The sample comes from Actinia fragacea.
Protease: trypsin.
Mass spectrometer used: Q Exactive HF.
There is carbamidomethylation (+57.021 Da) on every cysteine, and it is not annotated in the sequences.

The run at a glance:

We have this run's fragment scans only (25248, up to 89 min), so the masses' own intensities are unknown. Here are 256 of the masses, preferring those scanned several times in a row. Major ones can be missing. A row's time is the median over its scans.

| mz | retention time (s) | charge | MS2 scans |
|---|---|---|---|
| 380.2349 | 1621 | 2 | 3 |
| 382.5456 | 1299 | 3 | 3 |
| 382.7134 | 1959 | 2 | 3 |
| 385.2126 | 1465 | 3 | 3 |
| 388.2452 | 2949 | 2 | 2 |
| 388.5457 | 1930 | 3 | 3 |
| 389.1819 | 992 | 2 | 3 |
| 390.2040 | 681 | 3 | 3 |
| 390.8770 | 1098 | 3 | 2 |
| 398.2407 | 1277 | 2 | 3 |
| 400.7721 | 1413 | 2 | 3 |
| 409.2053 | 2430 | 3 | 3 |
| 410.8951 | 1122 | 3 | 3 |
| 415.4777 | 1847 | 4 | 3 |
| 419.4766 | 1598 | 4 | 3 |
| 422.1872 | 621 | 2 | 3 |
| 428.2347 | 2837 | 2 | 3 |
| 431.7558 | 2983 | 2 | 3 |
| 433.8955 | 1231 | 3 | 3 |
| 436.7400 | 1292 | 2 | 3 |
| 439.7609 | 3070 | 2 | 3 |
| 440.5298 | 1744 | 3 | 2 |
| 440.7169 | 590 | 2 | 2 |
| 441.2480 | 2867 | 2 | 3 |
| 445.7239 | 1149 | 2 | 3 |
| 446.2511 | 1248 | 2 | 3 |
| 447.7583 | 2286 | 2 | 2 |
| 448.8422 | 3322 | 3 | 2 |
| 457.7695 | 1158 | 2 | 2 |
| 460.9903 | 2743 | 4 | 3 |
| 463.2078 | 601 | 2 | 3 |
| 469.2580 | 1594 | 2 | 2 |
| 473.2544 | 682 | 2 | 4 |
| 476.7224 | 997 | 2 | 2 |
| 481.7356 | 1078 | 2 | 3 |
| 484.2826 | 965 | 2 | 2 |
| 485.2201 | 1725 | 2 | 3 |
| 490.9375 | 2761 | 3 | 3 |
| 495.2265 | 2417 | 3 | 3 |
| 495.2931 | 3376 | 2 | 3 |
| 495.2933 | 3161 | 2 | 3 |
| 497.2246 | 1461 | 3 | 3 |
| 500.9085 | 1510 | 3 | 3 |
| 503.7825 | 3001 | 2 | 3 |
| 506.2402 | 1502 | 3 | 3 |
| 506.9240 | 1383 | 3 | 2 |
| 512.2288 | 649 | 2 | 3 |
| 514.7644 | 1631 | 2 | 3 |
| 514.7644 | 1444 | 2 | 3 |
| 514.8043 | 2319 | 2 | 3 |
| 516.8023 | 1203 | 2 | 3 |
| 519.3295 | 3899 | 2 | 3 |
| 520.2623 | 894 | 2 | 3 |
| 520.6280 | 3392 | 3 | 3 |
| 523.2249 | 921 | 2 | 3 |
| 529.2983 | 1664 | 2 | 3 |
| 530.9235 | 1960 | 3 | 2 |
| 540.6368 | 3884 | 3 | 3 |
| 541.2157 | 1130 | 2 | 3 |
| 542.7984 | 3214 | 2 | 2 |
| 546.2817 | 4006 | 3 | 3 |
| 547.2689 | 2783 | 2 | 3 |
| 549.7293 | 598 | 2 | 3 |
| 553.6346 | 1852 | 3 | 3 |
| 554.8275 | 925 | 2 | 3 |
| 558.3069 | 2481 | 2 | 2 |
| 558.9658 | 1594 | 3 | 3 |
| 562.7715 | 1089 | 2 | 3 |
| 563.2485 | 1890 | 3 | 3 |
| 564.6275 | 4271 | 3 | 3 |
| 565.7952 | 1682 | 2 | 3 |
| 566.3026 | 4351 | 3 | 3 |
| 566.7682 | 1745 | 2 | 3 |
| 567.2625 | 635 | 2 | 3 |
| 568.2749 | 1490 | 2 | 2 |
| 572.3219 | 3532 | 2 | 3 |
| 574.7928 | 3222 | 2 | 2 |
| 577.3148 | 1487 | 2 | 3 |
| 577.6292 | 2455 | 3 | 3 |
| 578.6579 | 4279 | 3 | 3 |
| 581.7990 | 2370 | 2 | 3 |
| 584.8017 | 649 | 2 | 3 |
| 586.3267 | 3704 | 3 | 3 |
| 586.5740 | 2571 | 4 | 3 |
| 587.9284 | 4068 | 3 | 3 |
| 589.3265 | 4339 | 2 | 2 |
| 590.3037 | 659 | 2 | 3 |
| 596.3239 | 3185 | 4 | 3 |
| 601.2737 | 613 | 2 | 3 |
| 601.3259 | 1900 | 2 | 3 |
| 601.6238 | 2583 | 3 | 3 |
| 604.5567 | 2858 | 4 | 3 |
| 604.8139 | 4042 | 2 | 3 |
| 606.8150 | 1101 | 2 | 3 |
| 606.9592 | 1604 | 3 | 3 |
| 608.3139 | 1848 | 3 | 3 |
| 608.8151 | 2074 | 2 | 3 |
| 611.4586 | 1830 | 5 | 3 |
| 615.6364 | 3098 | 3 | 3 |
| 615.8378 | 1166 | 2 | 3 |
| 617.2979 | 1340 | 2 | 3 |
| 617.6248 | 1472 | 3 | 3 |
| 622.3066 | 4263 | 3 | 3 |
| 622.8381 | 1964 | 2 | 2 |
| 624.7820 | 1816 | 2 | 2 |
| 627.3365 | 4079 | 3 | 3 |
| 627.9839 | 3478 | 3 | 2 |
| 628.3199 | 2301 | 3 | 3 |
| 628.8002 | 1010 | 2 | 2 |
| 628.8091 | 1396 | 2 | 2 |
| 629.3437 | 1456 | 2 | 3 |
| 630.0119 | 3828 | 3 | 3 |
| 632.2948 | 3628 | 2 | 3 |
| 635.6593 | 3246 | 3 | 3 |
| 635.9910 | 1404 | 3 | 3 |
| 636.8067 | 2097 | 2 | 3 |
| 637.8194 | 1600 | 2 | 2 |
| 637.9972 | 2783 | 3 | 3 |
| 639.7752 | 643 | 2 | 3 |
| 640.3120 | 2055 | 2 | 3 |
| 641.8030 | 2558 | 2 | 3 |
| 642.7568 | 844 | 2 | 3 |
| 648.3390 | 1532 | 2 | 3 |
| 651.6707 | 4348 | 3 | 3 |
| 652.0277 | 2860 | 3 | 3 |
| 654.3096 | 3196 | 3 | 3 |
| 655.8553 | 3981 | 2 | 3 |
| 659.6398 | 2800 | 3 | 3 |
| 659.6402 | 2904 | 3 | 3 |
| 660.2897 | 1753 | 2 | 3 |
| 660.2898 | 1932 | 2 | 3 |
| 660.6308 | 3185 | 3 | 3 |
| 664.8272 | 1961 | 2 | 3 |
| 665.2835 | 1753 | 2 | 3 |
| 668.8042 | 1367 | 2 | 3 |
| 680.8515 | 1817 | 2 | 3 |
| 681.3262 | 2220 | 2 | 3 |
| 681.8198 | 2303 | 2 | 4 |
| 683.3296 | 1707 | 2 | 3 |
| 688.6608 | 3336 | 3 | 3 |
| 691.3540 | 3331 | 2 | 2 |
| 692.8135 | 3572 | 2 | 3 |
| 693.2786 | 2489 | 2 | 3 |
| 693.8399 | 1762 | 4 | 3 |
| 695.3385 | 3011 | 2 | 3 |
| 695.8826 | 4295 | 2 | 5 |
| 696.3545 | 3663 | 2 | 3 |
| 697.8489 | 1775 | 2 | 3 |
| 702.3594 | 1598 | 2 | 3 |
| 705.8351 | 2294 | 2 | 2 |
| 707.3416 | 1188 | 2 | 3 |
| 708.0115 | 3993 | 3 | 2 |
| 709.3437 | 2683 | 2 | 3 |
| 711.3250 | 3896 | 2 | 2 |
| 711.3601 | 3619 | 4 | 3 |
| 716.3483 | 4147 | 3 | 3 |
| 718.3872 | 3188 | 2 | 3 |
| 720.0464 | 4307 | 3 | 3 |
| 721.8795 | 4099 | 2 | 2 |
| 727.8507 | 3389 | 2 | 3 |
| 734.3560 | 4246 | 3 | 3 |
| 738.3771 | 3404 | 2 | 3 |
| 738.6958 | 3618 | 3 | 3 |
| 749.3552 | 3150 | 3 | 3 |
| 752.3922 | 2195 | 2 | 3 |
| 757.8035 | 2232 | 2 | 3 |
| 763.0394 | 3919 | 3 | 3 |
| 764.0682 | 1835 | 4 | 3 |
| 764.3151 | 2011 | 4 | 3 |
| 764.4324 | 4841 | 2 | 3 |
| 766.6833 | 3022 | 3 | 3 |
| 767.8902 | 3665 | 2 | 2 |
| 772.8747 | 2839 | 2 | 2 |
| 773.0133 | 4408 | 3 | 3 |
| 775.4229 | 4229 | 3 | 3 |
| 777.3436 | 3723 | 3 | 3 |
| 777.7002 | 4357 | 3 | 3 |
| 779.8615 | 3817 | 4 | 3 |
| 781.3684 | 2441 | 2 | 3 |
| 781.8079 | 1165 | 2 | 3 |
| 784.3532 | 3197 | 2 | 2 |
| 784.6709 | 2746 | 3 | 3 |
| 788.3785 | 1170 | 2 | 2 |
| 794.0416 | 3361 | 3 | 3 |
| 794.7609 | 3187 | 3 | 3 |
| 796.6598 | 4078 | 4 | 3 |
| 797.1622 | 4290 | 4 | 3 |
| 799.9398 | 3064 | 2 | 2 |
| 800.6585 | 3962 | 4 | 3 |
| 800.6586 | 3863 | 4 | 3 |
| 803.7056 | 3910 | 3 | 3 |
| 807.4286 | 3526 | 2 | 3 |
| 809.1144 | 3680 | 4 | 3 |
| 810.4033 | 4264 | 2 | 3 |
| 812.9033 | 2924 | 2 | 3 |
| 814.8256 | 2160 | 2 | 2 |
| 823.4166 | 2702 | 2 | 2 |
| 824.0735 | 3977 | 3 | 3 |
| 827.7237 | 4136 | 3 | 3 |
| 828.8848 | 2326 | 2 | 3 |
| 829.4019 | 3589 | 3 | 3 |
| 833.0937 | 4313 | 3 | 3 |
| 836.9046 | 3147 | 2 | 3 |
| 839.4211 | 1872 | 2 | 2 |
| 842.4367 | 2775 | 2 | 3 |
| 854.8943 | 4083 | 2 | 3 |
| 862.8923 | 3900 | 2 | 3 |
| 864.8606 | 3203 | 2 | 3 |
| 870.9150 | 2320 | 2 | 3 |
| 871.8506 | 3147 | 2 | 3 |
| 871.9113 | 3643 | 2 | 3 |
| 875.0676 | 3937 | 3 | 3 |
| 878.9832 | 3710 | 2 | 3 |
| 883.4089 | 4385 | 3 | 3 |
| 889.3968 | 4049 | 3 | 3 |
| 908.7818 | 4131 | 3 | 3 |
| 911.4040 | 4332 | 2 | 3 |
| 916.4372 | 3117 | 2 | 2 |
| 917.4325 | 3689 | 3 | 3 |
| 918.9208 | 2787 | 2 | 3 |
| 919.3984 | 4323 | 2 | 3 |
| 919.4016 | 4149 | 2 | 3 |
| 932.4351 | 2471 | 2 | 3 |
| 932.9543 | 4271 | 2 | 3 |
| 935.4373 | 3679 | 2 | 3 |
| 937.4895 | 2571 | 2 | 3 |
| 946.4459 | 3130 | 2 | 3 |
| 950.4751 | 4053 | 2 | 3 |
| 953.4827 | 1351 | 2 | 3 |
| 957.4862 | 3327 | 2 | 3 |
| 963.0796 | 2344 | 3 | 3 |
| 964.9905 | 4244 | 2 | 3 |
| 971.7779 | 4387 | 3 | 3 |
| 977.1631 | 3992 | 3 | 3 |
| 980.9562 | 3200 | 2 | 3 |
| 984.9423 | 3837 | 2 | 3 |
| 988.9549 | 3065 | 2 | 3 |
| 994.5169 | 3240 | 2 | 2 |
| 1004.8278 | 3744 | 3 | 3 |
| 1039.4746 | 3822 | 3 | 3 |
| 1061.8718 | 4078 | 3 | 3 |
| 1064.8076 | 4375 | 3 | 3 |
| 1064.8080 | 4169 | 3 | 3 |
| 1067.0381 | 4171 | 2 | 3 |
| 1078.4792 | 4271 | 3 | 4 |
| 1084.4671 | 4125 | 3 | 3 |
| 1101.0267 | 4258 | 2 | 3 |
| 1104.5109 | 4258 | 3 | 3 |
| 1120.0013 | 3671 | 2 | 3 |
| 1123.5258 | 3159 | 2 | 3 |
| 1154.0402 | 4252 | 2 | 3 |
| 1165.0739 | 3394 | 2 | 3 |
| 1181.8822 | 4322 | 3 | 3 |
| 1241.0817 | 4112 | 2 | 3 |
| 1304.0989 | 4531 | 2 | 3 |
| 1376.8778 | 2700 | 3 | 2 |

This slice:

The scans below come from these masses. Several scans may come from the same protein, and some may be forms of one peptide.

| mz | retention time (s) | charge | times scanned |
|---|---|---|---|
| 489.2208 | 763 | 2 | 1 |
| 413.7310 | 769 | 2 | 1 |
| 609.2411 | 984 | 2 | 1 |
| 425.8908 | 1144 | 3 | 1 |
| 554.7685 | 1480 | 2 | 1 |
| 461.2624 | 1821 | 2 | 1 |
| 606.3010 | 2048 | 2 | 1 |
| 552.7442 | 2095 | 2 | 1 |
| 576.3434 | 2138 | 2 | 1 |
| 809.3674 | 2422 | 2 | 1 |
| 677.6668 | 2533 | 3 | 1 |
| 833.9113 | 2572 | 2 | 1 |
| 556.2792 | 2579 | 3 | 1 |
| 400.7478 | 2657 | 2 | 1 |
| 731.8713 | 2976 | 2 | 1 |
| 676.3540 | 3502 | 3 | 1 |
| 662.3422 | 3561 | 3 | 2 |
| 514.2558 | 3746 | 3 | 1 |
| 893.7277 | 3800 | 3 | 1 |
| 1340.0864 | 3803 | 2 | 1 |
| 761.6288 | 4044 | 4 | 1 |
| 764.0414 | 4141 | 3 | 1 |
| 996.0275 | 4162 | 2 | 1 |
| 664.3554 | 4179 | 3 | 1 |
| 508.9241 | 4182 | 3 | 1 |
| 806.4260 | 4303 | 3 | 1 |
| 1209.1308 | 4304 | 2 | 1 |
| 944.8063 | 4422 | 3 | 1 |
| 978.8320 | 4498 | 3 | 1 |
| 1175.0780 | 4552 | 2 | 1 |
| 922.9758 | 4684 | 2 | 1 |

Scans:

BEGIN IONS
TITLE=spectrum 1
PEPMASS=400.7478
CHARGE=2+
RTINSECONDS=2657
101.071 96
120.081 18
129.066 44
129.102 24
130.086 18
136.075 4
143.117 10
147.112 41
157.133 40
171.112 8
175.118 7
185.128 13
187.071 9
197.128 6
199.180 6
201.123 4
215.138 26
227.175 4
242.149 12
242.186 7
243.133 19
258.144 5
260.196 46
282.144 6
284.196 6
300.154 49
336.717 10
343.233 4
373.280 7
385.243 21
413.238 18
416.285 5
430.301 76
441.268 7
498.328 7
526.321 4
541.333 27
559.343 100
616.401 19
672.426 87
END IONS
Top hit: GALEGLLK
Confidence: 0.95
Protein: Trifunctional enzyme subunit beta, mitochondrial (LOC116287320, A0A6P8HB05, Actinia tenebrosa)
Marked peaks: 559.343 [y5], 101.071 [a2], 672.426 [y6], 430.301 [y4], 300.154 [internal LEG], 260.196 [y2], 129.066 [b2], 147.112 [y1], 157.133 [internal AL-CO], 541.333 [y5-H2O], 215.138 [internal LE-CO], 129.102 [y1-H2O], 243.133 [internal LE], 130.086 [y1-NH3], 413.238 [internal LEGL], 185.128 [internal AL], 242.149 [b3], 143.117 [internal GL-CO], 336.717 [y6++], 187.071 [internal EG], 171.112 [internal GL], 373.280 [y3], 242.186 [y2-H2O], 199.180 [internal LL-CO], 284.196 [internal GLL], 282.144 [internal LEG-H2O], 227.175 [internal LL]

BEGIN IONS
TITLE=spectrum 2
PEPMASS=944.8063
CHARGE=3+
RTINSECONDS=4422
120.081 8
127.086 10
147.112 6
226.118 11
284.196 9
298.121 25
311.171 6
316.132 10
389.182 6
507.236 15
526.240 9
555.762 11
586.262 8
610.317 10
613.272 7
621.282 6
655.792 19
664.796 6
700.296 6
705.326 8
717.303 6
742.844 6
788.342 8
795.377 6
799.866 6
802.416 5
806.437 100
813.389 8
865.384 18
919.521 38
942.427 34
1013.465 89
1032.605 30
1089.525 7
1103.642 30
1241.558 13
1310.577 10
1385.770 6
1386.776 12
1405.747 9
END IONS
Top hit: no confident match

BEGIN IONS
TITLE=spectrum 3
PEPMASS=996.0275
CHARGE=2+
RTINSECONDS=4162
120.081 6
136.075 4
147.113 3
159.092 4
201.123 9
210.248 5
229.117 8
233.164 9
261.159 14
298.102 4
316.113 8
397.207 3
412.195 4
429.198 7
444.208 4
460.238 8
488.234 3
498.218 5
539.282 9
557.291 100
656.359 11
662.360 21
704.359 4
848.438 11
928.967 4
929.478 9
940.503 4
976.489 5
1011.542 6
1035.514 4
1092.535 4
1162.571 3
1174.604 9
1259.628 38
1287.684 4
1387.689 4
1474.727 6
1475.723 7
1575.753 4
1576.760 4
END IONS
Top hit: FLLSDQLYANAVVPPSEK
Confidence: 0.99
Protein: Prefoldin subunit 3 (LOC116286305, A0A6P8H7D5, Actinia tenebrosa)
Marked peaks: 557.291 [y5], 261.159 [b2], 656.359 [y6], 233.164 [a2], 201.123 [internal LS], 539.282 [y5-H2O], 1174.604 [y11], 460.238 [y4], 1011.542 [y10], 120.081 [imm(F)], 136.075 [imm(Y)], 940.503 [y9], 444.208 [internal LSDQ], 704.359 [b6], 1287.684 [y12], 147.113 [y1]

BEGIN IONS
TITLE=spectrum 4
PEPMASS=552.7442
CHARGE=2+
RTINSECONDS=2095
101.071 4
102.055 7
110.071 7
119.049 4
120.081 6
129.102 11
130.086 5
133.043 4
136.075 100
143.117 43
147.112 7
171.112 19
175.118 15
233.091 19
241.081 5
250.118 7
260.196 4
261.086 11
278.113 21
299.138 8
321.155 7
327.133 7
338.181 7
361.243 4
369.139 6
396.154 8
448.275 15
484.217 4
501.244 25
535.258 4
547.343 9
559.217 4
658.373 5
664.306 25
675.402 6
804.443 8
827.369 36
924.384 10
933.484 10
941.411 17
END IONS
Top hit: YNYYYYR
Confidence: 0.99
Protein: Y-box-binding protein 1-like (LOC116302651, A0A6P8IMT1, Actinia tenebrosa)
Marked peaks: 136.075 [imm(Y)], 827.369 [y5], 501.244 [y3], 664.306 [y4], 278.113 [b2], 941.411 [y6], 175.118 [y1], 261.086 [b2-NH3], 924.384 [y6-NH3], 299.138 [internal YY-CO], 338.181 [y2], 250.118 [a2], 321.155 [y2-NH3], 327.133 [internal YY], 484.217 [y3-NH3]
Probably mixed in: GLEEQVSTLK, charge 2, m/z 552.30; its peaks: 147.112 [y1], 171.112 [b2], 260.196 [y2], 361.243 [y3], 448.275 [y4], 547.343 [y5], 675.402 [y6], 804.443 [y7], 933.484 [y8]

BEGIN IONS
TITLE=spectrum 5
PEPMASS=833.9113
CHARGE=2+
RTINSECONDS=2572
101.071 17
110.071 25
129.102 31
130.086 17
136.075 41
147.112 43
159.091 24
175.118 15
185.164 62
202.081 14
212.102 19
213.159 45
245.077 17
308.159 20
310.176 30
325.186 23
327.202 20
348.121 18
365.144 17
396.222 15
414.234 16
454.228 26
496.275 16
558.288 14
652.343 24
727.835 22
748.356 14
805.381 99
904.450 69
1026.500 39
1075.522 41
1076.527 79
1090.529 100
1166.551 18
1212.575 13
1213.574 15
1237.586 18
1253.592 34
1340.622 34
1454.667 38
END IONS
Top hit: VLNSYWVGHDSVYK
Confidence: 0.99
Protein: Ribosomal protein L15 (LOC116306391, A0A6P8J417, Actinia tenebrosa)
Marked peaks: 1090.529 [y9], 805.381 [y7], 904.450 [y8], 185.164 [a2], 213.159 [b2], 147.112 [y1], 136.075 [imm(Y)], 1454.667 [y12], 1340.622 [y11], 1253.592 [y10], 129.102 [y1-H2O], 310.176 [y2], 110.071 [imm(H)], 159.091 [imm(W)], 727.835 [y12++], 327.202 [b3], 130.086 [y1-NH3], 365.144 [internal NSY], 496.275 [y4], 414.234 [b4], 396.222 [b4-H2O], 202.081 [internal NS], 748.356 [y6]

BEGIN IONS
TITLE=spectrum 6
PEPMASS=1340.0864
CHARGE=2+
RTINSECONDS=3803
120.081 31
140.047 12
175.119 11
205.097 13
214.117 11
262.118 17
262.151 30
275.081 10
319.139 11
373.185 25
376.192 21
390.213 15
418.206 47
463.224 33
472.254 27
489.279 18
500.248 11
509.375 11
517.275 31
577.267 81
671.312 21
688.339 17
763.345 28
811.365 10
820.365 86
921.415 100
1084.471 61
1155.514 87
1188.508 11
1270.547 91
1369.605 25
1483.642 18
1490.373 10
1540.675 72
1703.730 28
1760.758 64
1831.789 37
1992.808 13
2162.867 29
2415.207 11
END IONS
Top hit: VGFNVGNCAGYGNVDAYTGWNSNSR
Confidence: 0.99
Protein: a variant or close relative of Collagen triple helix repeat-containing protein 1-like (LOC116288193, A0A6P8H5V9, Actinia tenebrosa)
Marked peaks: 921.415 [y8], 1270.547 [y11], 1155.514 [y10], 820.365 [y7], 577.267 [y5], 1540.675 [y14], 1760.758 [y16], 1084.471 [y9], 418.206 [b4], 1831.789 [y17], 463.224 [y4], 120.081 [imm(F)], 517.275 [b5], 262.151 [y2], 2162.867 [y20], 1703.730 [y15], 763.345 [y6], 1369.605 [y12], 376.192 [y3], 671.312 [b7-NH3], 1483.642 [y13], 489.279 [a5], 688.339 [b7], 262.118 [internal FN], 390.213 [a4], 205.097 [internal GF], 319.139 [internal GFN], 214.117 [internal NV], 175.119 [y1], 500.248 [b5-NH3], 1188.508 [y22++], 275.081 [internal NC]

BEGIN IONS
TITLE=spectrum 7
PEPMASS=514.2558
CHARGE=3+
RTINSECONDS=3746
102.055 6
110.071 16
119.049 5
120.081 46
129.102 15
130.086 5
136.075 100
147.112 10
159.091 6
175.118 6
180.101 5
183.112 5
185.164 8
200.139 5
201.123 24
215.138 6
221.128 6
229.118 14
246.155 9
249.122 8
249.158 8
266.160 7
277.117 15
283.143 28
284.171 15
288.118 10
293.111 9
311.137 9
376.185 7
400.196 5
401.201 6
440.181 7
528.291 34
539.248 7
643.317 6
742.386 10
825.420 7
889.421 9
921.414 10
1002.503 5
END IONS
Top hit: YFEVIM(ox)VDPFHK
Confidence: 0.99
Protein: Ribosomal protein L15 (LOC116306391, A0A6P8J417, Actinia tenebrosa)
Marked peaks: 136.075 [imm(Y)], 120.081 [imm(F)], 528.291 [y4], 283.143 [a2], 201.123 [internal EV-CO], 110.071 [imm(H)], 277.117 [internal FE], 129.102 [y1-H2O], 284.171 [y2], 229.118 [internal EV], 742.386 [y6], 147.112 [y1], 889.421 [y7], 311.137 [b2], 249.122 [internal FE-CO], 376.185 [internal FEV], 440.181 [b3], 539.248 [b4], 825.420 [y7-CH4SO], 266.160 [y2-H2O], 643.317 [y5], 102.055 [imm(E)], 1002.503 [y8], 130.086 [y1-NH3]

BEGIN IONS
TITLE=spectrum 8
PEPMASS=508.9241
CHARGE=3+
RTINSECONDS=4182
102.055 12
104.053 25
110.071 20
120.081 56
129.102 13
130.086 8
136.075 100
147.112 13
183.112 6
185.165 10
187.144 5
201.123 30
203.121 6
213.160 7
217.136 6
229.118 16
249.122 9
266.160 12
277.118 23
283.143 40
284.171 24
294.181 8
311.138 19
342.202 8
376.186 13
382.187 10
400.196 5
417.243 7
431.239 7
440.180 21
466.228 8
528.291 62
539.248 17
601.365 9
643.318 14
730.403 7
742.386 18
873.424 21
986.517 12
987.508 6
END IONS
Compared with scan 7, the neutral mass is about 16.00 Da lighter. The peaks in common include scan 7's b2, b3, b4, y1, y2, y4, y5 and y6. Moved by the same mass: scan 7's y7 to 873.424, y8 to 986.517.
Top hit: YFEVIMVDPFHK
Confidence: 0.99
Protein: Ribosomal protein L15 (LOC116306391, A0A6P8J417, Actinia tenebrosa)
Marked peaks: 136.075 [imm(Y)], 528.291 [y4], 120.081 [imm(F)], 283.143 [a2], 201.123 [internal EV-CO], 104.053 [imm(M)], 284.171 [y2], 277.118 [internal FE], 873.424 [y7], 440.180 [b3], 110.071 [imm(H)], 311.138 [b2], 742.386 [y6], 539.248 [b4], 229.118 [internal EV], 643.318 [y5], 129.102 [y1-H2O], 147.112 [y1], 376.186 [internal FEV], 266.160 [y2-H2O], 102.055 [imm(E)], 986.517 [y8], 185.165 [internal VI-CO], 382.187 [internal PFH], 249.122 [internal FE-CO], 130.086 [y1-NH3], 342.202 [internal EVI], 431.239 [y3], 213.160 [internal VI]

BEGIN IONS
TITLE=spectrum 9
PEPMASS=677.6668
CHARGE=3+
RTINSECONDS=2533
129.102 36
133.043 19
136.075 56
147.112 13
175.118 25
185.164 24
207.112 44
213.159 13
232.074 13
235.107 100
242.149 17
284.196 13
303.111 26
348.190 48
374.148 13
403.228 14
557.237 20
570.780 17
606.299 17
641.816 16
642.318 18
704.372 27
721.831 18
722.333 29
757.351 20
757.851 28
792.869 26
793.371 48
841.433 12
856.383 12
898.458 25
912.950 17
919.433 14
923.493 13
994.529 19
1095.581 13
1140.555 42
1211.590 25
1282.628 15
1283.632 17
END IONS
Top hit: YALVAACAAGGQGHGMIVER
Confidence: 0.99
Protein: Trifunctional enzyme subunit beta, mitochondrial (LOC116287320, A0A6P8HB05, Actinia tenebrosa)
Marked peaks: 235.107 [b2], 136.075 [imm(Y)], 793.371 [y16++ M+1], 348.190 [b3], 207.112 [a2], 1140.555 [y11], 722.333 [y14++ M+1], 757.851 [y15++ M+1], 704.372 [y6], 792.869 [y16++], 303.111 [internal AAC], 898.458 [y8], 175.118 [y1], 1211.590 [y12], 185.164 [internal LV-CO], 757.351 [y15++], 133.043 [imm(C(cam))], 721.831 [y14++], 642.318 [y13++ M+1], 606.299 [y12++], 570.780 [y11++], 242.149 [internal VAA], 1283.632 [y13 M+1], 641.816 [y13++], 1282.628 [y13], 403.228 [y3], 284.196 [internal ALV], 213.159 [internal LV], 232.074 [internal AC], 374.148 [internal AACA], 841.433 [y7]

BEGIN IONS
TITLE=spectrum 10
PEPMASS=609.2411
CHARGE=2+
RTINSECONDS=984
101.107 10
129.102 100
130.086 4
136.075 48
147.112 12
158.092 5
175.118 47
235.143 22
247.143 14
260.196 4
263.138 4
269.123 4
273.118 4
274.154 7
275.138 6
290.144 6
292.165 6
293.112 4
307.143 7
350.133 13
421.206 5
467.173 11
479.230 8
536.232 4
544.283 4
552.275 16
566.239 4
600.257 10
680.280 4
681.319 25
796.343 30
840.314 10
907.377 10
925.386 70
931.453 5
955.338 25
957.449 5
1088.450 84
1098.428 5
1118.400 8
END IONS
Top hit: VYDCNVCCK
Confidence: 0.99
Protein: Collagen triple helix repeat-containing protein 1-like (LOC116288193, A0A6P8H5V9, Actinia tenebrosa)
Marked peaks: 129.102 [y1-H2O], 136.075 [imm(Y)], 955.338 [y7], 235.143 [a2], 147.112 [y1], 467.173 [y3], 840.314 [y6], 101.107 [imm(K)], 1118.400 [y8], 307.143 [y2], 680.280 [y5], 130.086 [y1-NH3], 566.239 [y4], 263.138 [b2]
Probably mixed in: KYEDEYVDR, charge 2, m/z 608.78; its peaks: 175.118 [y1], 290.144 [y2], 292.165 [b2], 421.206 [b3], 536.232 [b4], 552.275 [y4], 681.319 [y5], 796.343 [y6], 925.386 [y7], 1088.450 [y8]

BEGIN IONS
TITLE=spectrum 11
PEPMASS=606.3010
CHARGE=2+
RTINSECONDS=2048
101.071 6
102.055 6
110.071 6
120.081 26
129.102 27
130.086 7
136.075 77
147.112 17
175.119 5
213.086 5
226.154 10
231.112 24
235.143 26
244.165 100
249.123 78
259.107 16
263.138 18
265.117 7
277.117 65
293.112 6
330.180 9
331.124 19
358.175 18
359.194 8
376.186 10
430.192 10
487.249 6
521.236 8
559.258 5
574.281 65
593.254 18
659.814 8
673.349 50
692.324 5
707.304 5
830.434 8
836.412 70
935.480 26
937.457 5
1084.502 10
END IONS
Top hit: EFVYVSQDPK
Confidence: 0.99
Protein: Trifunctional enzyme subunit beta, mitochondrial (LOC116287320, A0A6P8HB05, Actinia tenebrosa)
Marked peaks: 244.165 [y2], 249.123 [a2], 136.075 [imm(Y)], 836.412 [y7], 574.281 [y5], 277.117 [b2], 673.349 [y6], 129.102 [y1-H2O], 120.081 [imm(F)], 935.480 [y8], 235.143 [internal VY-CO], 331.124 [internal SQD], 263.138 [internal VY], 358.175 [b3-H2O], 147.112 [y1], 259.107 [b2-H2O], 376.186 [b3], 430.192 [internal VSQD], 226.154 [y2-H2O], 359.194 [y3], 521.236 [b4-H2O], 130.086 [y1-NH3], 102.055 [a1], 101.071 [imm(Q)], 487.249 [y4], 213.086 [internal DP]

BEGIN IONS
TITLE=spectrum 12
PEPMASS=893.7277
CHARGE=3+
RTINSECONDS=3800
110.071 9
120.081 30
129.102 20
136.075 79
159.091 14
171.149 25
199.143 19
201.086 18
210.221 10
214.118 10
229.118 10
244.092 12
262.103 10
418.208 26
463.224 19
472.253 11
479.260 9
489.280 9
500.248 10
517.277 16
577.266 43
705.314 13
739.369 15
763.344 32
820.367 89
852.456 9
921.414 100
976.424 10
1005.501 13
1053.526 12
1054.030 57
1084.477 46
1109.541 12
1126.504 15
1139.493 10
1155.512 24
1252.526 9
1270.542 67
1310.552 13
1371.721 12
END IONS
Same neutral mass as scan 6, at another charge and at about the same time. Recurring here: that scan's y4, y5, y6, y7, y8, y9, y10 and y11.
Top hit: VGFNVGNCAGYGNVDAYTGWNSNSR
Confidence: 0.99
Protein: a variant or close relative of Collagen triple helix repeat-containing protein 1-like (LOC116288193, A0A6P8H5V9, Actinia tenebrosa)
Marked peaks: 921.414 [y8], 820.367 [y7], 136.075 [imm(Y)], 1270.542 [y11], 1084.477 [y9], 577.266 [y5], 763.344 [y6], 120.081 [imm(F)], 418.208 [b4], 1155.512 [y10], 129.102 [a2], 463.224 [y4], 517.277 [b5], 159.091 [imm(W)], 1310.552 [b13], 500.248 [b5-NH3], 214.118 [internal NV], 976.424 [b10], 1139.493 [b11], 1252.526 [y11-H2O], 489.280 [a5]

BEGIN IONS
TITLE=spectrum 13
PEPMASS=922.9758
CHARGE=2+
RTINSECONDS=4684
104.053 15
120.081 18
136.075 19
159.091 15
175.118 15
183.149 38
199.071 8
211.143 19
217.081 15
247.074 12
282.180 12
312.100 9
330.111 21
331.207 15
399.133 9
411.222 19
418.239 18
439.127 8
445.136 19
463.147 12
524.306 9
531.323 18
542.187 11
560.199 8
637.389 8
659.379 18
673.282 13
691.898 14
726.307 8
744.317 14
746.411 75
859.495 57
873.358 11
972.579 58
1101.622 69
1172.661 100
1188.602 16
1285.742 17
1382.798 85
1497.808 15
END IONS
Top hit: ESMDPIAELLSQLSGVR
Confidence: 0.99
Protein: RING-type E3 ubiquitin transferase (LOC116291299, A0A6P8HD42, Actinia tenebrosa)
Marked peaks: 1172.661 [y11], 1382.798 [y13], 746.411 [y7], 1101.622 [y10], 972.579 [y9], 859.495 [y8], 183.149 [internal PI-CO], 330.111 [b3-H2O], 411.222 [internal PIAE], 445.136 [b4-H2O], 211.143 [internal PI], 418.239 [y4], 659.379 [y6], 531.323 [y5], 1285.742 [y12], 331.207 [y3], 104.053 [imm(M)], 217.081 [b2], 1497.808 [y14], 175.118 [y1], 691.898 [y13++], 744.317 [b7], 673.282 [b6], 463.147 [b4], 247.074 [internal MD], 282.180 [internal PIA], 873.358 [b8], 542.187 [b5-H2O], 524.306 [internal PIAEL], 637.389 [internal PIAELL], 560.199 [b5], 726.307 [b7-H2O], 199.071 [b2-H2O]

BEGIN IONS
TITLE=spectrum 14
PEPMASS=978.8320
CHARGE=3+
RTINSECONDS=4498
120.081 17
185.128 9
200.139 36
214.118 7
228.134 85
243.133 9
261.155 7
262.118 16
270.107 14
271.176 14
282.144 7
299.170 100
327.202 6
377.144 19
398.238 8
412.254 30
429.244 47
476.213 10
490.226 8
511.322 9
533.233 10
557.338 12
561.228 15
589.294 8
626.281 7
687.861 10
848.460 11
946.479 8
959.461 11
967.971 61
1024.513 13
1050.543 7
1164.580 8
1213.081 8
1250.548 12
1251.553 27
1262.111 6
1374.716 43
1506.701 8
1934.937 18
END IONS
Top hit: NLAIVNFDLPGDSGFPLNAMYQKPANK
Confidence: 0.99
Protein: Actin-related protein 2/3 complex subunit 3 (LOC116307479, A0A6P8J1X6, Actinia tenebrosa)
Marked peaks: 299.170 [b3], 228.134 [b2], 967.971 [y18++], 429.244 [y4], 1374.716 [y12], 200.139 [a2], 412.254 [b4], 377.144 [internal NFD], 1934.937 [y18], 120.081 [imm(F)], 262.118 [internal NF], 561.228 [internal PGDSGF], 270.107 [internal PGD], 271.176 [a3], 1024.513 [y19++], 557.338 [y5], 848.460 [y7], 959.461 [y18-NH3++], 687.861 [y12++], 476.213 [internal VNFD], 185.128 [internal LA], 511.322 [b5], 490.226 [internal NFDL], 398.238 [internal AIVN], 1164.580 [y10], 1050.543 [y9], 214.118 [internal VN], 261.155 [y2], 282.144 [b3-NH3], 327.202 [internal IVN], 1262.111 [y23++]

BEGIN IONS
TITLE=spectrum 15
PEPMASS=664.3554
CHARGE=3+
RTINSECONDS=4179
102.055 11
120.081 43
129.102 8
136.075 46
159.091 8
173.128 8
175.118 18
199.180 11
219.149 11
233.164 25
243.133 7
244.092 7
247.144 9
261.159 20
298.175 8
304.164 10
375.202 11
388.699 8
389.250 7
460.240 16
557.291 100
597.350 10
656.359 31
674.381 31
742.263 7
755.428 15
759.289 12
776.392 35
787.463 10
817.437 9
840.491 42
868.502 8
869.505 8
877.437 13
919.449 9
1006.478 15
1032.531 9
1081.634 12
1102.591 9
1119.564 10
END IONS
Same neutral mass as scan 3, at another charge and at about the same time. Shared peaks include that scan's b2, y4, y5 and y6.
Top hit: FLLSDQLYANAVVPPSEK
Confidence: 0.90
Protein: Prefoldin subunit 3 (LOC116286305, A0A6P8H7D5, Actinia tenebrosa)
Marked peaks: 557.291 [y5], 136.075 [imm(Y)], 120.081 [imm(F)], 656.359 [y6], 233.164 [a2], 261.159 [b2], 460.240 [y4], 755.428 [y7], 102.055 [imm(E)], 817.437 [b7], 129.102 [y1-H2O], 244.092 [internal DQ]

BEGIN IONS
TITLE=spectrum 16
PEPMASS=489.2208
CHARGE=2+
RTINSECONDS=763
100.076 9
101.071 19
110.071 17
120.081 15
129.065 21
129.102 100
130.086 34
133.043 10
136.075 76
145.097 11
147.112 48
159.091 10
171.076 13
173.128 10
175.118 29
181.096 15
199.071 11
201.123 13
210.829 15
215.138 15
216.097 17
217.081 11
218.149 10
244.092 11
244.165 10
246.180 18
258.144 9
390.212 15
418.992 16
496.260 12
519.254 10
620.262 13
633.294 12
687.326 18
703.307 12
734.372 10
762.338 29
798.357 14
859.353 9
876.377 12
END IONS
Top hit: TNENEGWK
Confidence: 0.99
Protein: Uncharacterized protein LOC116298219 isoform X1 (LOC116298219, A0A6P8IAZ5, Actinia tenebrosa)
Marked peaks: 129.102 [y1-H2O], 147.112 [y1], 130.086 [y1-NH3], 762.338 [y6], 216.097 [b2], 390.212 [y3], 876.377 [y7], 633.294 [y5], 199.071 [b2-NH3], 159.091 [imm(W)], 519.254 [y4], 859.353 [y7-NH3]

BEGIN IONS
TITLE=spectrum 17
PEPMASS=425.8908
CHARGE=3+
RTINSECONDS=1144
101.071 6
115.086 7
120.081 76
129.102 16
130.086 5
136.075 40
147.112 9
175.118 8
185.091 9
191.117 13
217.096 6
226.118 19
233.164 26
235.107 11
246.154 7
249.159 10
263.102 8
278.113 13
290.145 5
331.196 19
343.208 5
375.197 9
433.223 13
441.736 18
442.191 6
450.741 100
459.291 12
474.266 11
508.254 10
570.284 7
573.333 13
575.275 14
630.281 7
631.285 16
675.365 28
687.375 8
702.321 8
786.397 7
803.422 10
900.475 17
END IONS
Top hit: IFDPQTDKPSK
Confidence: 0.99
Protein: Actin-related protein 2/3 complex subunit 3 (LOC116307479, A0A6P8J1X6, Actinia tenebrosa)
Marked peaks: 450.741 [y8++], 120.081 [imm(F)], 675.365 [y6], 233.164 [a2], 331.196 [y3], 226.118 [internal PQ], 441.736 [y8-H2O++], 900.475 [y8], 129.102 [y1-H2O], 459.291 [y4], 235.107 [internal FD-CO], 508.254 [y9++], 803.422 [y7], 185.091 [internal PS], 147.112 [y1], 263.102 [internal FD], 786.397 [y7-NH3], 570.284 [internal PQTDK], 442.191 [internal DPQT], 101.071 [imm(Q)], 130.086 [y1-NH3]
Probably mixed in: YNVVEAR, charge 2, m/z 425.73; its peaks: 175.118 [y1], 246.154 [y2], 278.113 [b2], 375.197 [y3], 474.266 [y4], 573.333 [y5], 687.375 [y6]

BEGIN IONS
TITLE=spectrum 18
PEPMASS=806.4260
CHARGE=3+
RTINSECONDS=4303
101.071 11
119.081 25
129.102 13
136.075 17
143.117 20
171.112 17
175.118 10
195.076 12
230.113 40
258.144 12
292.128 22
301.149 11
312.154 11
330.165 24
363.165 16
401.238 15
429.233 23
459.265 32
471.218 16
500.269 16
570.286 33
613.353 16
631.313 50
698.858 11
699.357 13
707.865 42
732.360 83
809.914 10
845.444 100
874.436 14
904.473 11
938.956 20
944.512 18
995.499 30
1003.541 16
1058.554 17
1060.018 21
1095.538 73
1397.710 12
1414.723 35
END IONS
Top hit: LTDVLAYQVPGTTNVLTGDNGIR
Confidence: 0.98
Protein: Trifunctional enzyme subunit beta, mitochondrial (LOC116287320, A0A6P8HB05, Actinia tenebrosa)
Marked peaks: 845.444 [y8], 732.360 [y7], 631.313 [y6], 707.865 [y14++], 1414.723 [y14], 570.286 [internal PGTTNV], 459.265 [y4], 330.165 [b3], 429.233 [b4], 292.128 [internal YQ], 143.117 [internal GI-CO], 944.512 [y9], 136.075 [imm(Y)], 1058.554 [y10], 171.112 [internal GI], 1003.541 [b9], 471.218 [internal PGTTN], 613.353 [b6], 363.165 [internal AYQ], 401.238 [a4], 699.357 [y14-NH3++], 698.858 [y14-H2O++], 101.071 [imm(Q)], 312.154 [b3-H2O], 904.473 [b8], 175.118 [y1]

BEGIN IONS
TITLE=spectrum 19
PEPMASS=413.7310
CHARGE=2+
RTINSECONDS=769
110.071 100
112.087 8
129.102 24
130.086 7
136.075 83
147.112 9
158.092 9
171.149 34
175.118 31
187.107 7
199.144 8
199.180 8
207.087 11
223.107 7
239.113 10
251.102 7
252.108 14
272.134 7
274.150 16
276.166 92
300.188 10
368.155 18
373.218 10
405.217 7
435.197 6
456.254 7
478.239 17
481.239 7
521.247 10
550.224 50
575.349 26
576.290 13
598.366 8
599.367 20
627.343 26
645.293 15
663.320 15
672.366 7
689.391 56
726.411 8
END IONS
Top hit: HNSLSLR
Confidence: 0.98
Protein: Ribosomal protein L15 (LOC116306391, A0A6P8J417, Actinia tenebrosa)
Marked peaks: 110.071 [imm(H)], 689.391 [y6], 175.118 [y1], 575.349 [y5], 252.108 [b2], 521.247 [b5-H2O], 158.092 [y1-NH3], 112.087 [imm(R-NH3)], 672.366 [y6-NH3], 405.217 [prec-NH3++], 435.197 [b4-NH3]

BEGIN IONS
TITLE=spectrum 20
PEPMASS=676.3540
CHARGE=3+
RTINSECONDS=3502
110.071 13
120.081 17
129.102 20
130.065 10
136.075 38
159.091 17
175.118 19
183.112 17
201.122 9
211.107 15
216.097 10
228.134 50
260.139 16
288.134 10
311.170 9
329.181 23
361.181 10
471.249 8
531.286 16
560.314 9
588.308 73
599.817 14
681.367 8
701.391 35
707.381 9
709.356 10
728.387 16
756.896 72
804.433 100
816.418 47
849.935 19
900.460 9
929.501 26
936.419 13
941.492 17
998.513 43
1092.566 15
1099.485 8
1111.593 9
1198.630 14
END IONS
Top hit: LNTWGGSLSIGHPFGATGVR
Confidence: 0.99
Protein: Trifunctional enzyme subunit beta, mitochondrial (LOC116287320, A0A6P8HB05, Actinia tenebrosa)
Marked peaks: 804.433 [y8], 756.896 [y16++], 228.134 [b2], 998.513 [y10], 329.181 [b3], 849.935 [y17++], 175.118 [y1], 941.492 [y9], 159.091 [imm(W)], 120.081 [imm(F)], 183.112 [internal SL-H2O], 260.139 [internal TW-CO], 728.387 [y15++], 211.107 [b2-NH3], 599.817 [y12++], 1198.630 [y12], 110.071 [imm(H)], 288.134 [internal TW], 216.097 [internal NT], 560.314 [y6], 900.460 [y18++], 707.381 [y7], 201.122 [internal SL], 311.170 [b3-H2O], 1111.593 [y11], 471.249 [y9++]

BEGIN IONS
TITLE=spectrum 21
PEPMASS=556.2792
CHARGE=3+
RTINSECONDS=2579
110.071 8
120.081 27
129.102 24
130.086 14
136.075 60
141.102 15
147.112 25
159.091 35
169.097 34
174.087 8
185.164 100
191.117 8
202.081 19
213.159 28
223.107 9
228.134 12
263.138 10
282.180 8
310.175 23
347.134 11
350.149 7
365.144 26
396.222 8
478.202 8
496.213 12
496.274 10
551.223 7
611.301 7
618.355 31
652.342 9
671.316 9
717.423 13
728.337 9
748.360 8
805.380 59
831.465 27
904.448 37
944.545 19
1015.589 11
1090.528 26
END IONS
The same neutral mass as scan 5, in a different charge state and at about the same time. Recurring here: that scan's b2, y1, y2, y4, y6, y7, y8 and y9.
Top hit: VLNSYWVGHDSVYK
Confidence: 0.99
Protein: Ribosomal protein L15 (LOC116306391, A0A6P8J417, Actinia tenebrosa)
Marked peaks: 185.164 [a2], 136.075 [imm(Y)], 805.380 [y7], 904.448 [y8], 159.091 [imm(W)], 213.159 [b2], 1090.528 [y9], 365.144 [internal NSY], 147.112 [y1], 129.102 [y1-H2O], 310.175 [y2], 202.081 [internal NS], 130.086 [y1-NH3], 228.134 [internal LN], 347.134 [internal NSY-H2O], 496.274 [y4], 263.138 [internal VY], 396.222 [b4-H2O], 748.360 [y6], 174.087 [internal NS-CO], 110.071 [imm(H)], 611.301 [y5], 551.223 [internal NSYW], 350.149 [internal YW]

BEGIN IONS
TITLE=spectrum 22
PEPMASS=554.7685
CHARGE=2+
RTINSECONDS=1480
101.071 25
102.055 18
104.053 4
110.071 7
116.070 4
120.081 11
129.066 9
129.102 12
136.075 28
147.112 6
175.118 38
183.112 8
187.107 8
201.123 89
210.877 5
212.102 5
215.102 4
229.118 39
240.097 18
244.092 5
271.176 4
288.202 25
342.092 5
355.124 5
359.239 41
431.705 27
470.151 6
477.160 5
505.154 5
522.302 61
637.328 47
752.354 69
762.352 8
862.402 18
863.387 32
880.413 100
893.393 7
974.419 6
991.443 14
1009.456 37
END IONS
Top hit: VEQDDYALR
Confidence: 0.99
Protein: Trifunctional enzyme subunit beta, mitochondrial (LOC116287320, A0A6P8HB05, Actinia tenebrosa)
Marked peaks: 880.413 [y7], 201.123 [a2], 752.354 [y6], 522.302 [y4], 637.328 [y5], 359.239 [y3], 229.118 [b2], 175.118 [y1], 1009.456 [y8], 863.387 [y7-NH3], 136.075 [imm(Y)], 431.705 [y7-H2O++], 288.202 [y2], 101.071 [imm(Q)], 862.402 [y7-H2O], 102.055 [imm(E)], 991.443 [y8-H2O], 244.092 [internal QD], 271.176 [y2-NH3]

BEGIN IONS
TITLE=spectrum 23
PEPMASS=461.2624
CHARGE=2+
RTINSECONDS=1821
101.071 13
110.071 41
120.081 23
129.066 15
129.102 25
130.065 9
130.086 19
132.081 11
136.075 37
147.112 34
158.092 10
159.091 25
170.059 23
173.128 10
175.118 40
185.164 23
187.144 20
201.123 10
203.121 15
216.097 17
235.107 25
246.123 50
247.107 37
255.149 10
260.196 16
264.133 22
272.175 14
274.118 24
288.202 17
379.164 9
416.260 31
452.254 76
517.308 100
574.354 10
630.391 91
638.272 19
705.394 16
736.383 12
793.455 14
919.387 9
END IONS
Top hit: QYLTQLR
Confidence: 0.99
Protein: Actin-related protein 2/3 complex subunit 3 (LOC116307479, A0A6P8J1X6, Actinia tenebrosa)
Marked peaks: 517.308 [y4], 630.391 [y5], 452.254 [prec-H2O++], 175.118 [y1], 136.075 [imm(Y)], 416.260 [y3], 274.118 [b2-H2O], 264.133 [a2], 288.202 [y2], 793.455 [y6], 101.071 [a1], 158.092 [y1-NH3]

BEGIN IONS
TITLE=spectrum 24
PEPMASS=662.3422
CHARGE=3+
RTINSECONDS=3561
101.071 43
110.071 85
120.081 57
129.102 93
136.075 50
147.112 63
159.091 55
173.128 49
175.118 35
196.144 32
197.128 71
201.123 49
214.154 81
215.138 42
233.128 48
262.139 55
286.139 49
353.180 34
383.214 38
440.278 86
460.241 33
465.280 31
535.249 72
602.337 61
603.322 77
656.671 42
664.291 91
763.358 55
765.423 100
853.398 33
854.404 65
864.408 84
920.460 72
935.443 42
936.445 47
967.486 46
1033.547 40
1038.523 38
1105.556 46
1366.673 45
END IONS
Top hit: QIQLHPYGLATVESWDK
Confidence: 0.99
Protein: Uncharacterized protein LOC116289179 (LOC116289179, A0A6P8H6A1, Actinia tenebrosa)
Marked peaks: 129.102 [y1-H2O], 664.291 [y5], 110.071 [imm(H)], 864.408 [y7], 214.154 [a2], 603.322 [b5-NH3], 535.249 [y4], 920.460 [b8-NH3], 147.112 [y1], 602.337 [b5-H2O], 159.091 [imm(W)], 262.139 [y2], 763.358 [y6], 136.075 [imm(Y)], 173.128 [internal TV-CO], 201.123 [internal TV], 936.445 [y8 M+1], 1105.556 [y10], 101.071 [a1], 656.671 [prec-NH3+++], 935.443 [y8], 1033.547 [b9-NH3], 353.180 [b3-NH3], 460.241 [b8-H2O++], 465.280 [b4-H2O]

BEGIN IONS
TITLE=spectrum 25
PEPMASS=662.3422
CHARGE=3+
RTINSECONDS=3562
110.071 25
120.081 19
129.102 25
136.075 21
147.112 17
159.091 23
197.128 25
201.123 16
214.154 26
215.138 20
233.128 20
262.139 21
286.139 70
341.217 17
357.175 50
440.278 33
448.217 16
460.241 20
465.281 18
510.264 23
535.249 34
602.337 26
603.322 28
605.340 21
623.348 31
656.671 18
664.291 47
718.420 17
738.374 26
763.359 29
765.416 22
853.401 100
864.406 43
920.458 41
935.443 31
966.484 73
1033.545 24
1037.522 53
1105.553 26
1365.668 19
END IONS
The same precursor as scan 24 and at about the same time. Shared peaks include scan 24's y1, y2, y4, y5, y6, y7, y8 and y10.
Top hit: QIQLHPYGLATVESWDK
Confidence: 0.99
Protein: Uncharacterized protein LOC116289179 (LOC116289179, A0A6P8H6A1, Actinia tenebrosa)
Marked peaks: 664.291 [y5], 864.406 [y7], 920.458 [b8-NH3], 535.249 [y4], 935.443 [y8], 763.359 [y6], 603.322 [b5-NH3], 1105.553 [y10], 602.337 [b5-H2O], 214.154 [a2], 129.102 [y1-H2O], 110.071 [imm(H)], 1033.545 [b9-NH3], 159.091 [imm(W)], 262.139 [y2], 136.075 [imm(Y)], 460.241 [b8-H2O++], 1365.668 [y12], 656.671 [prec-NH3+++], 465.281 [b4-H2O], 147.112 [y1], 448.217 [y3], 201.123 [internal TV]

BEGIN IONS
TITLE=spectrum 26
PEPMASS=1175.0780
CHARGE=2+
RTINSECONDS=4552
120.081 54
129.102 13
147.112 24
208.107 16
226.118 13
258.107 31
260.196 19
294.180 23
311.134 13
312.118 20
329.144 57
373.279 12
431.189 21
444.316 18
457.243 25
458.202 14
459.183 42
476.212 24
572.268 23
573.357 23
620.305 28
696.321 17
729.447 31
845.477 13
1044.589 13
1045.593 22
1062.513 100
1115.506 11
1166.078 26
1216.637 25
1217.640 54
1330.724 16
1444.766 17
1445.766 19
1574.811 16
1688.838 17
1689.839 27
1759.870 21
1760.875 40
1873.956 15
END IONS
Top hit: GPAPPGNQSGPDIIDEAIYYFK
Confidence: 0.60
Protein: Actin-related protein 2/3 complex subunit 3 (LOC116307479, A0A6P8J1X6, Actinia tenebrosa), if the peptide is right
Marked peaks: 1062.513 [y19++], 120.081 [imm(F)], 620.305 [y4], 457.243 [y3], 147.112 [y1], 294.180 [y2], 208.107 [b3-H2O], 129.102 [y1-H2O], 226.118 [b3]

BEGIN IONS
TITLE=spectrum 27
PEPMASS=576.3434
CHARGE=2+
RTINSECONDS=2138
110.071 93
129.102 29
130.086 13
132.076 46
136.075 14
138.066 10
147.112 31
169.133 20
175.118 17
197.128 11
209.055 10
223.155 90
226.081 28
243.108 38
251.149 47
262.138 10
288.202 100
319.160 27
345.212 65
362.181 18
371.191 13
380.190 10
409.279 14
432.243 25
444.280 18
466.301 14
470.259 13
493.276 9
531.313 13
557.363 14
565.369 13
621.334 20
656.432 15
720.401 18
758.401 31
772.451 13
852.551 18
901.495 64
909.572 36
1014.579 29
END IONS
Top hit: NQGPVVIVPTK
Confidence: 0.99
Protein: phosphoenolpyruvate mutase (LOC116289673, A0A6P8HIR7, Actinia tenebrosa)
Marked peaks: 345.212 [y3], 243.108 [b2], 909.572 [y9], 147.112 [y1], 129.102 [y1-H2O], 226.081 [b2-NH3], 444.280 [y4], 852.551 [y8], 656.432 [y6], 557.363 [y5], 409.279 [internal PVVI], 130.086 [y1-NH3]
Probably mixed in: HIEIQVLGDK, charge 2, m/z 576.33; its peaks: 251.149 [b2], 262.138 [y2], 319.160 [y3], 380.190 [b3], 432.243 [y4], 493.276 [b4], 531.313 [y5], 621.334 [b5], 720.401 [b6], 772.451 [y7], 901.495 [y8], 1014.579 [y9]

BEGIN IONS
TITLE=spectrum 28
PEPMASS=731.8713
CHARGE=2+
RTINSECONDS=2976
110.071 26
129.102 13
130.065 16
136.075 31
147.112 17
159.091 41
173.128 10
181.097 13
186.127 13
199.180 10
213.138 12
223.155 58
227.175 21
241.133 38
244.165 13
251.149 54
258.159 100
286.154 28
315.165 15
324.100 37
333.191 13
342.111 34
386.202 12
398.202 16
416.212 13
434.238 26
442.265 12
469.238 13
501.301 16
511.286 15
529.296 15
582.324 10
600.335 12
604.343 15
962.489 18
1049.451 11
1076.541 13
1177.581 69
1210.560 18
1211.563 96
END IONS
Top hit: WVTNTEQGITWK
Confidence: 0.99
Protein: Uncharacterized protein LOC116299739 (LOC116299739, A0A6P8IAS4, Actinia tenebrosa)
Marked peaks: 258.159 [a2], 1177.581 [y10], 159.091 [imm(W)], 286.154 [b2], 434.238 [y3], 962.489 [y8], 147.112 [y1], 604.343 [y5], 315.165 [internal VTN], 129.102 [y1-H2O], 416.212 [internal VTNT], 1076.541 [y9], 333.191 [y2]

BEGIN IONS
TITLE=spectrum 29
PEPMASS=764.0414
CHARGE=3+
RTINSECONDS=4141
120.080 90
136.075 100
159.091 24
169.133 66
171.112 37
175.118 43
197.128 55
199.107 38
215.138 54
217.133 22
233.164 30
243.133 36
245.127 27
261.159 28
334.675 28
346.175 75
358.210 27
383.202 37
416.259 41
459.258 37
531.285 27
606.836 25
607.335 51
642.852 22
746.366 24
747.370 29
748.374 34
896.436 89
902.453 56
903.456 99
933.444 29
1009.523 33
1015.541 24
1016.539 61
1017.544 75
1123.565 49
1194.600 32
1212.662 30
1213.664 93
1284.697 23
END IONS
Top hit: TPFLMAGTNYANLMPHDLQR
Confidence: 0.99
Protein: Trifunctional enzyme subunit beta, mitochondrial (LOC116287320, A0A6P8HB05, Actinia tenebrosa)
Marked peaks: 136.075 [imm(Y)], 120.080 [imm(F)], 896.436 [y7], 346.175 [b3], 1123.565 [y9], 175.118 [y1], 416.259 [y3], 199.107 [b2], 383.202 [y6++], 171.112 [a2], 459.258 [b4], 748.374 [y6-NH3], 1009.523 [y8], 1194.600 [y10], 233.164 [internal FL-CO], 933.444 [b9], 261.159 [internal FL], 334.675 [y5++], 245.127 [internal PF], 531.285 [y4], 358.210 [internal PFL], 217.133 [internal PF-CO]

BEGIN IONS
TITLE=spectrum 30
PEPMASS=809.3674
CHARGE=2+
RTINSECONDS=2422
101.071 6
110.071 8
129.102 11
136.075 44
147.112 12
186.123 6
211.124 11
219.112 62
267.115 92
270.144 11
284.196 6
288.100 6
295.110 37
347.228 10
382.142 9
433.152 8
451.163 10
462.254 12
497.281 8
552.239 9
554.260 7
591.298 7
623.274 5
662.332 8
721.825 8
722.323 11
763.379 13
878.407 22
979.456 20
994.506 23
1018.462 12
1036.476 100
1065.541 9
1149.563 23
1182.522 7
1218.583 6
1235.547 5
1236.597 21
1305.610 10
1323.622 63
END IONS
Top hit: YMSSLGTDTAEDSIK
Confidence: 0.99
Protein: Prefoldin subunit 3 (LOC116286305, A0A6P8H7D5, Actinia tenebrosa)
Marked peaks: 1036.476 [y10], 267.115 [a2], 1323.622 [y13], 136.075 [imm(Y)], 295.110 [b2], 1149.563 [y11], 878.407 [y8], 1236.597 [y12], 979.456 [y9], 763.379 [y7], 1018.462 [y10-H2O], 462.254 [y4], 147.112 [y1], 129.102 [y1-H2O], 722.323 [b7-H2O], 347.228 [y3], 451.163 [b4-H2O], 1305.610 [y13-H2O], 382.142 [b3], 662.332 [y6], 591.298 [y5], 1218.583 [y12-H2O]

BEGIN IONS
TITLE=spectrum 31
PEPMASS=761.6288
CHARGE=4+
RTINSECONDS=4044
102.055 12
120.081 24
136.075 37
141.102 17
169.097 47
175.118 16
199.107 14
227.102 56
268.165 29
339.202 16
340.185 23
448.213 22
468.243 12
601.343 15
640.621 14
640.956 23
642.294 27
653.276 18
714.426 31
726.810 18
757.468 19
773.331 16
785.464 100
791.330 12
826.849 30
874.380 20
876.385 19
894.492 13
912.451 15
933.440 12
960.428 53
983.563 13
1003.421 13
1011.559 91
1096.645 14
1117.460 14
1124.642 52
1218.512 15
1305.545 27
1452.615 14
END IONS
Top hit: IRPSFLAPELPAVAEFSTNETMGHSADR
Confidence: 0.99
Protein: Trifunctional enzyme subunit beta, mitochondrial (LOC116287320, A0A6P8HB05, Actinia tenebrosa)
Marked peaks: 785.464 [b7], 1011.559 [b9], 227.102 [internal PE], 960.428 [y18++], 1124.642 [b10], 169.097 [internal AP], 714.426 [b6], 826.849 [y15++], 268.165 [internal PAV], 1305.545 [y12], 642.294 [y6], 120.081 [imm(F)], 640.956 [y18+++ M+1], 340.185 [internal PEL], 448.213 [y4], 874.380 [y8], 757.468 [a7], 876.385 [y16++], 726.810 [y13++], 653.276 [y12++], 141.102 [internal AP-CO], 773.331 [y7], 175.118 [y1], 339.202 [internal PAVA], 601.343 [b5], 1218.512 [y11], 1117.460 [y10], 640.621 [y18+++], 1096.645 [a10], 1452.615 [y13], 199.107 [internal PE-CO], 1003.421 [y9], 983.563 [a9], 791.330 [y14++], 468.243 [internal PAVAE], 102.055 [imm(E)]

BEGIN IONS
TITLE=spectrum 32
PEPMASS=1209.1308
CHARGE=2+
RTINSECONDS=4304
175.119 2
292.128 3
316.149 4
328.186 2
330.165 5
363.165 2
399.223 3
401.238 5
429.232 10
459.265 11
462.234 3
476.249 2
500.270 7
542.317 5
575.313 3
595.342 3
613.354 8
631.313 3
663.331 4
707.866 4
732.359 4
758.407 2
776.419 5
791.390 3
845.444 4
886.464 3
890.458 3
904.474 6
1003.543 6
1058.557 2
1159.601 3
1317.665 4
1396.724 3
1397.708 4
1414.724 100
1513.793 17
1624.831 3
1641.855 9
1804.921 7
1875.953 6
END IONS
Same neutral mass as scan 18, at another charge and at about the same time. Recurring here: that scan's y1, y4, y6, y7, y8, y10, y14 and y14++.
Top hit: LTDVLAYQVPGTTNVLTGDNGIR
Confidence: 0.90
Protein: Trifunctional enzyme subunit beta, mitochondrial (LOC116287320, A0A6P8HB05, Actinia tenebrosa)
Marked peaks: 1414.724 [y14], 1513.793 [y15], 459.265 [y4], 429.232 [b4], 1641.855 [y16], 613.354 [b6], 1804.921 [y17], 904.474 [b8], 1003.543 [b9], 1875.953 [y18], 330.165 [b3], 401.238 [a4], 776.419 [b7], 542.317 [b5], 1397.708 [y14-NH3], 1317.665 [y13], 845.444 [y8], 316.149 [internal TDV], 707.866 [y14++], 732.359 [y7], 1159.601 [y11], 1624.831 [y16-NH3], 1396.724 [y14-H2O], 595.342 [b6-H2O], 399.223 [internal DVLA], 292.128 [internal YQ], 886.464 [b8-H2O], 631.313 [y6], 462.234 [internal AYQV], 758.407 [b7-H2O], 363.165 [internal AYQ], 175.119 [y1], 476.249 [internal LAYQ], 328.186 [internal DVL], 1058.557 [y10]

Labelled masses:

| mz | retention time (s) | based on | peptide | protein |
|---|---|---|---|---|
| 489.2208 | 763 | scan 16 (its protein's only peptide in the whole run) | TNENEGWK | Uncharacterized protein LOC116298219 isoform X1 (A0A6P8IAZ5) (rests on one peptide) |
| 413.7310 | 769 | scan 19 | HNSLSLR | Ribosomal protein L15 (A0A6P8J417) |
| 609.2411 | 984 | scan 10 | VYDCNVCCK | Collagen triple helix repeat-containing protein 1-like (A0A6P8H5V9) |
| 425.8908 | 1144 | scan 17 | IFDPQTDKPSK | Actin-related protein 2/3 complex subunit 3 (A0A6P8J1X6) |
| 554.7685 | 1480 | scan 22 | VEQDDYALR | Trifunctional enzyme subunit beta, mitochondrial (A0A6P8HB05) |
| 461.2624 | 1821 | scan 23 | QYLTQLR | Actin-related protein 2/3 complex subunit 3 (A0A6P8J1X6) |
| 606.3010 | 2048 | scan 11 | EFVYVSQDPK | Trifunctional enzyme subunit beta, mitochondrial (A0A6P8HB05) |
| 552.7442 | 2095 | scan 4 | YNYYYYR | Y-box-binding protein 1-like (A0A6P8IMT1) |
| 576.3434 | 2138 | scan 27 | NQGPVVIVPTK | phosphoenolpyruvate mutase (A0A6P8HIR7) |
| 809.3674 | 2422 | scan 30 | YMSSLGTDTAEDSIK | Prefoldin subunit 3 (A0A6P8H7D5) |
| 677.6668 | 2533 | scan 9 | YALVAACAAGGQGHGMIVER | Trifunctional enzyme subunit beta, mitochondrial (A0A6P8HB05) |
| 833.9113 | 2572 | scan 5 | VLNSYWVGHDSVYK | Ribosomal protein L15 (A0A6P8J417) |
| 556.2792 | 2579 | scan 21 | VLNSYWVGHDSVYK | Ribosomal protein L15 (A0A6P8J417) |
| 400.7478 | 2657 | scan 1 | GALEGLLK | Trifunctional enzyme subunit beta, mitochondrial (A0A6P8HB05) |
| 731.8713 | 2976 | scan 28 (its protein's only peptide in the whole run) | WVTNTEQGITWK | Uncharacterized protein LOC116299739 (A0A6P8IAS4) (rests on one peptide) |
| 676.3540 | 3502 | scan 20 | LNTWGGSLSIGHPFGATGVR | Trifunctional enzyme subunit beta, mitochondrial (A0A6P8HB05) |
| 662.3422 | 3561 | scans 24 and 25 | QIQLHPYGLATVESWDK | Uncharacterized protein LOC116289179 (A0A6P8H6A1) |
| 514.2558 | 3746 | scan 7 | YFEVIM(ox)VDPFHK | Ribosomal protein L15 (A0A6P8J417) |
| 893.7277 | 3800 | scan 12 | VGFNVGNCAGYGNVDAYTGWNSNSR | a variant or close relative of Collagen triple helix repeat-containing protein 1-like (A0A6P8H5V9) |
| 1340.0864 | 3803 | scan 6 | VGFNVGNCAGYGNVDAYTGWNSNSR | a variant or close relative of Collagen triple helix repeat-containing protein 1-like (A0A6P8H5V9) |
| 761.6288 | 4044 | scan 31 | IRPSFLAPELPAVAEFSTNETMGHSADR | Trifunctional enzyme subunit beta, mitochondrial (A0A6P8HB05) |
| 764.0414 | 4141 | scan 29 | TPFLMAGTNYANLMPHDLQR | Trifunctional enzyme subunit beta, mitochondrial (A0A6P8HB05) |
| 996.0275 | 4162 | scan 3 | FLLSDQLYANAVVPPSEK | Prefoldin subunit 3 (A0A6P8H7D5) |
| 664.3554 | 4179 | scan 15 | FLLSDQLYANAVVPPSEK | Prefoldin subunit 3 (A0A6P8H7D5) |
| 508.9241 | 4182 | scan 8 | YFEVIMVDPFHK | Ribosomal protein L15 (A0A6P8J417) |
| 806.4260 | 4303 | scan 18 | LTDVLAYQVPGTTNVLTGDNGIR | Trifunctional enzyme subunit beta, mitochondrial (A0A6P8HB05) |
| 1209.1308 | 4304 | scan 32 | LTDVLAYQVPGTTNVLTGDNGIR | Trifunctional enzyme subunit beta, mitochondrial (A0A6P8HB05) |
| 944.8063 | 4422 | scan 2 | unknown | - |
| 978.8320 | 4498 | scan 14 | NLAIVNFDLPGDSGFPLNAMYQKPANK | Actin-related protein 2/3 complex subunit 3 (A0A6P8J1X6) |
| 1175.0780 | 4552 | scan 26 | GPAPPGNQSGPDIIDEAIYYFK (uncertain) | Actin-related protein 2/3 complex subunit 3 (A0A6P8J1X6), if the peptide is right |
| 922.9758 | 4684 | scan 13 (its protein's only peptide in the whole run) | ESMDPIAELLSQLSGVR | RING-type E3 ubiquitin transferase (A0A6P8HD42) (rests on one peptide) |

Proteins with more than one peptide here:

- Scans 1, 9, 11, 18, 20, 22, 29, 31 and 32: 8 peptides of Trifunctional enzyme subunit beta, mitochondrial (LOC116287320, A0A6P8HB05, Actinia tenebrosa). These scans cover residues 62-89, 202-229, 239-247, 261-283, 340-349, 418-437 and 453-472 of its 475 residues.
- Scans 3, 15 and 30: 2 peptides of Prefoldin subunit 3 (LOC116286305, A0A6P8H7D5, Actinia tenebrosa). These scans cover residues 46-60 and 112-129 of its 201 residues.
- Scans 5, 7, 8, 19 and 21: 3 peptides of Ribosomal protein L15 (LOC116306391, A0A6P8J417, Actinia tenebrosa). These scans cover residues 147-172 and 227-233 of its 236 residues.
- Scans 6, 10 and 12: 2 peptides of Collagen triple helix repeat-containing protein 1-like (LOC116288193, A0A6P8H5V9, Actinia tenebrosa) or of its close relatives.
- Scans 14, 17 and 23: 3 peptides of Actin-related protein 2/3 complex subunit 3 (LOC116307479, A0A6P8J1X6, Actinia tenebrosa). These scans cover residues 96-122, 130-136 and 147-157 of its 177 residues. Scan 26 may belong here too.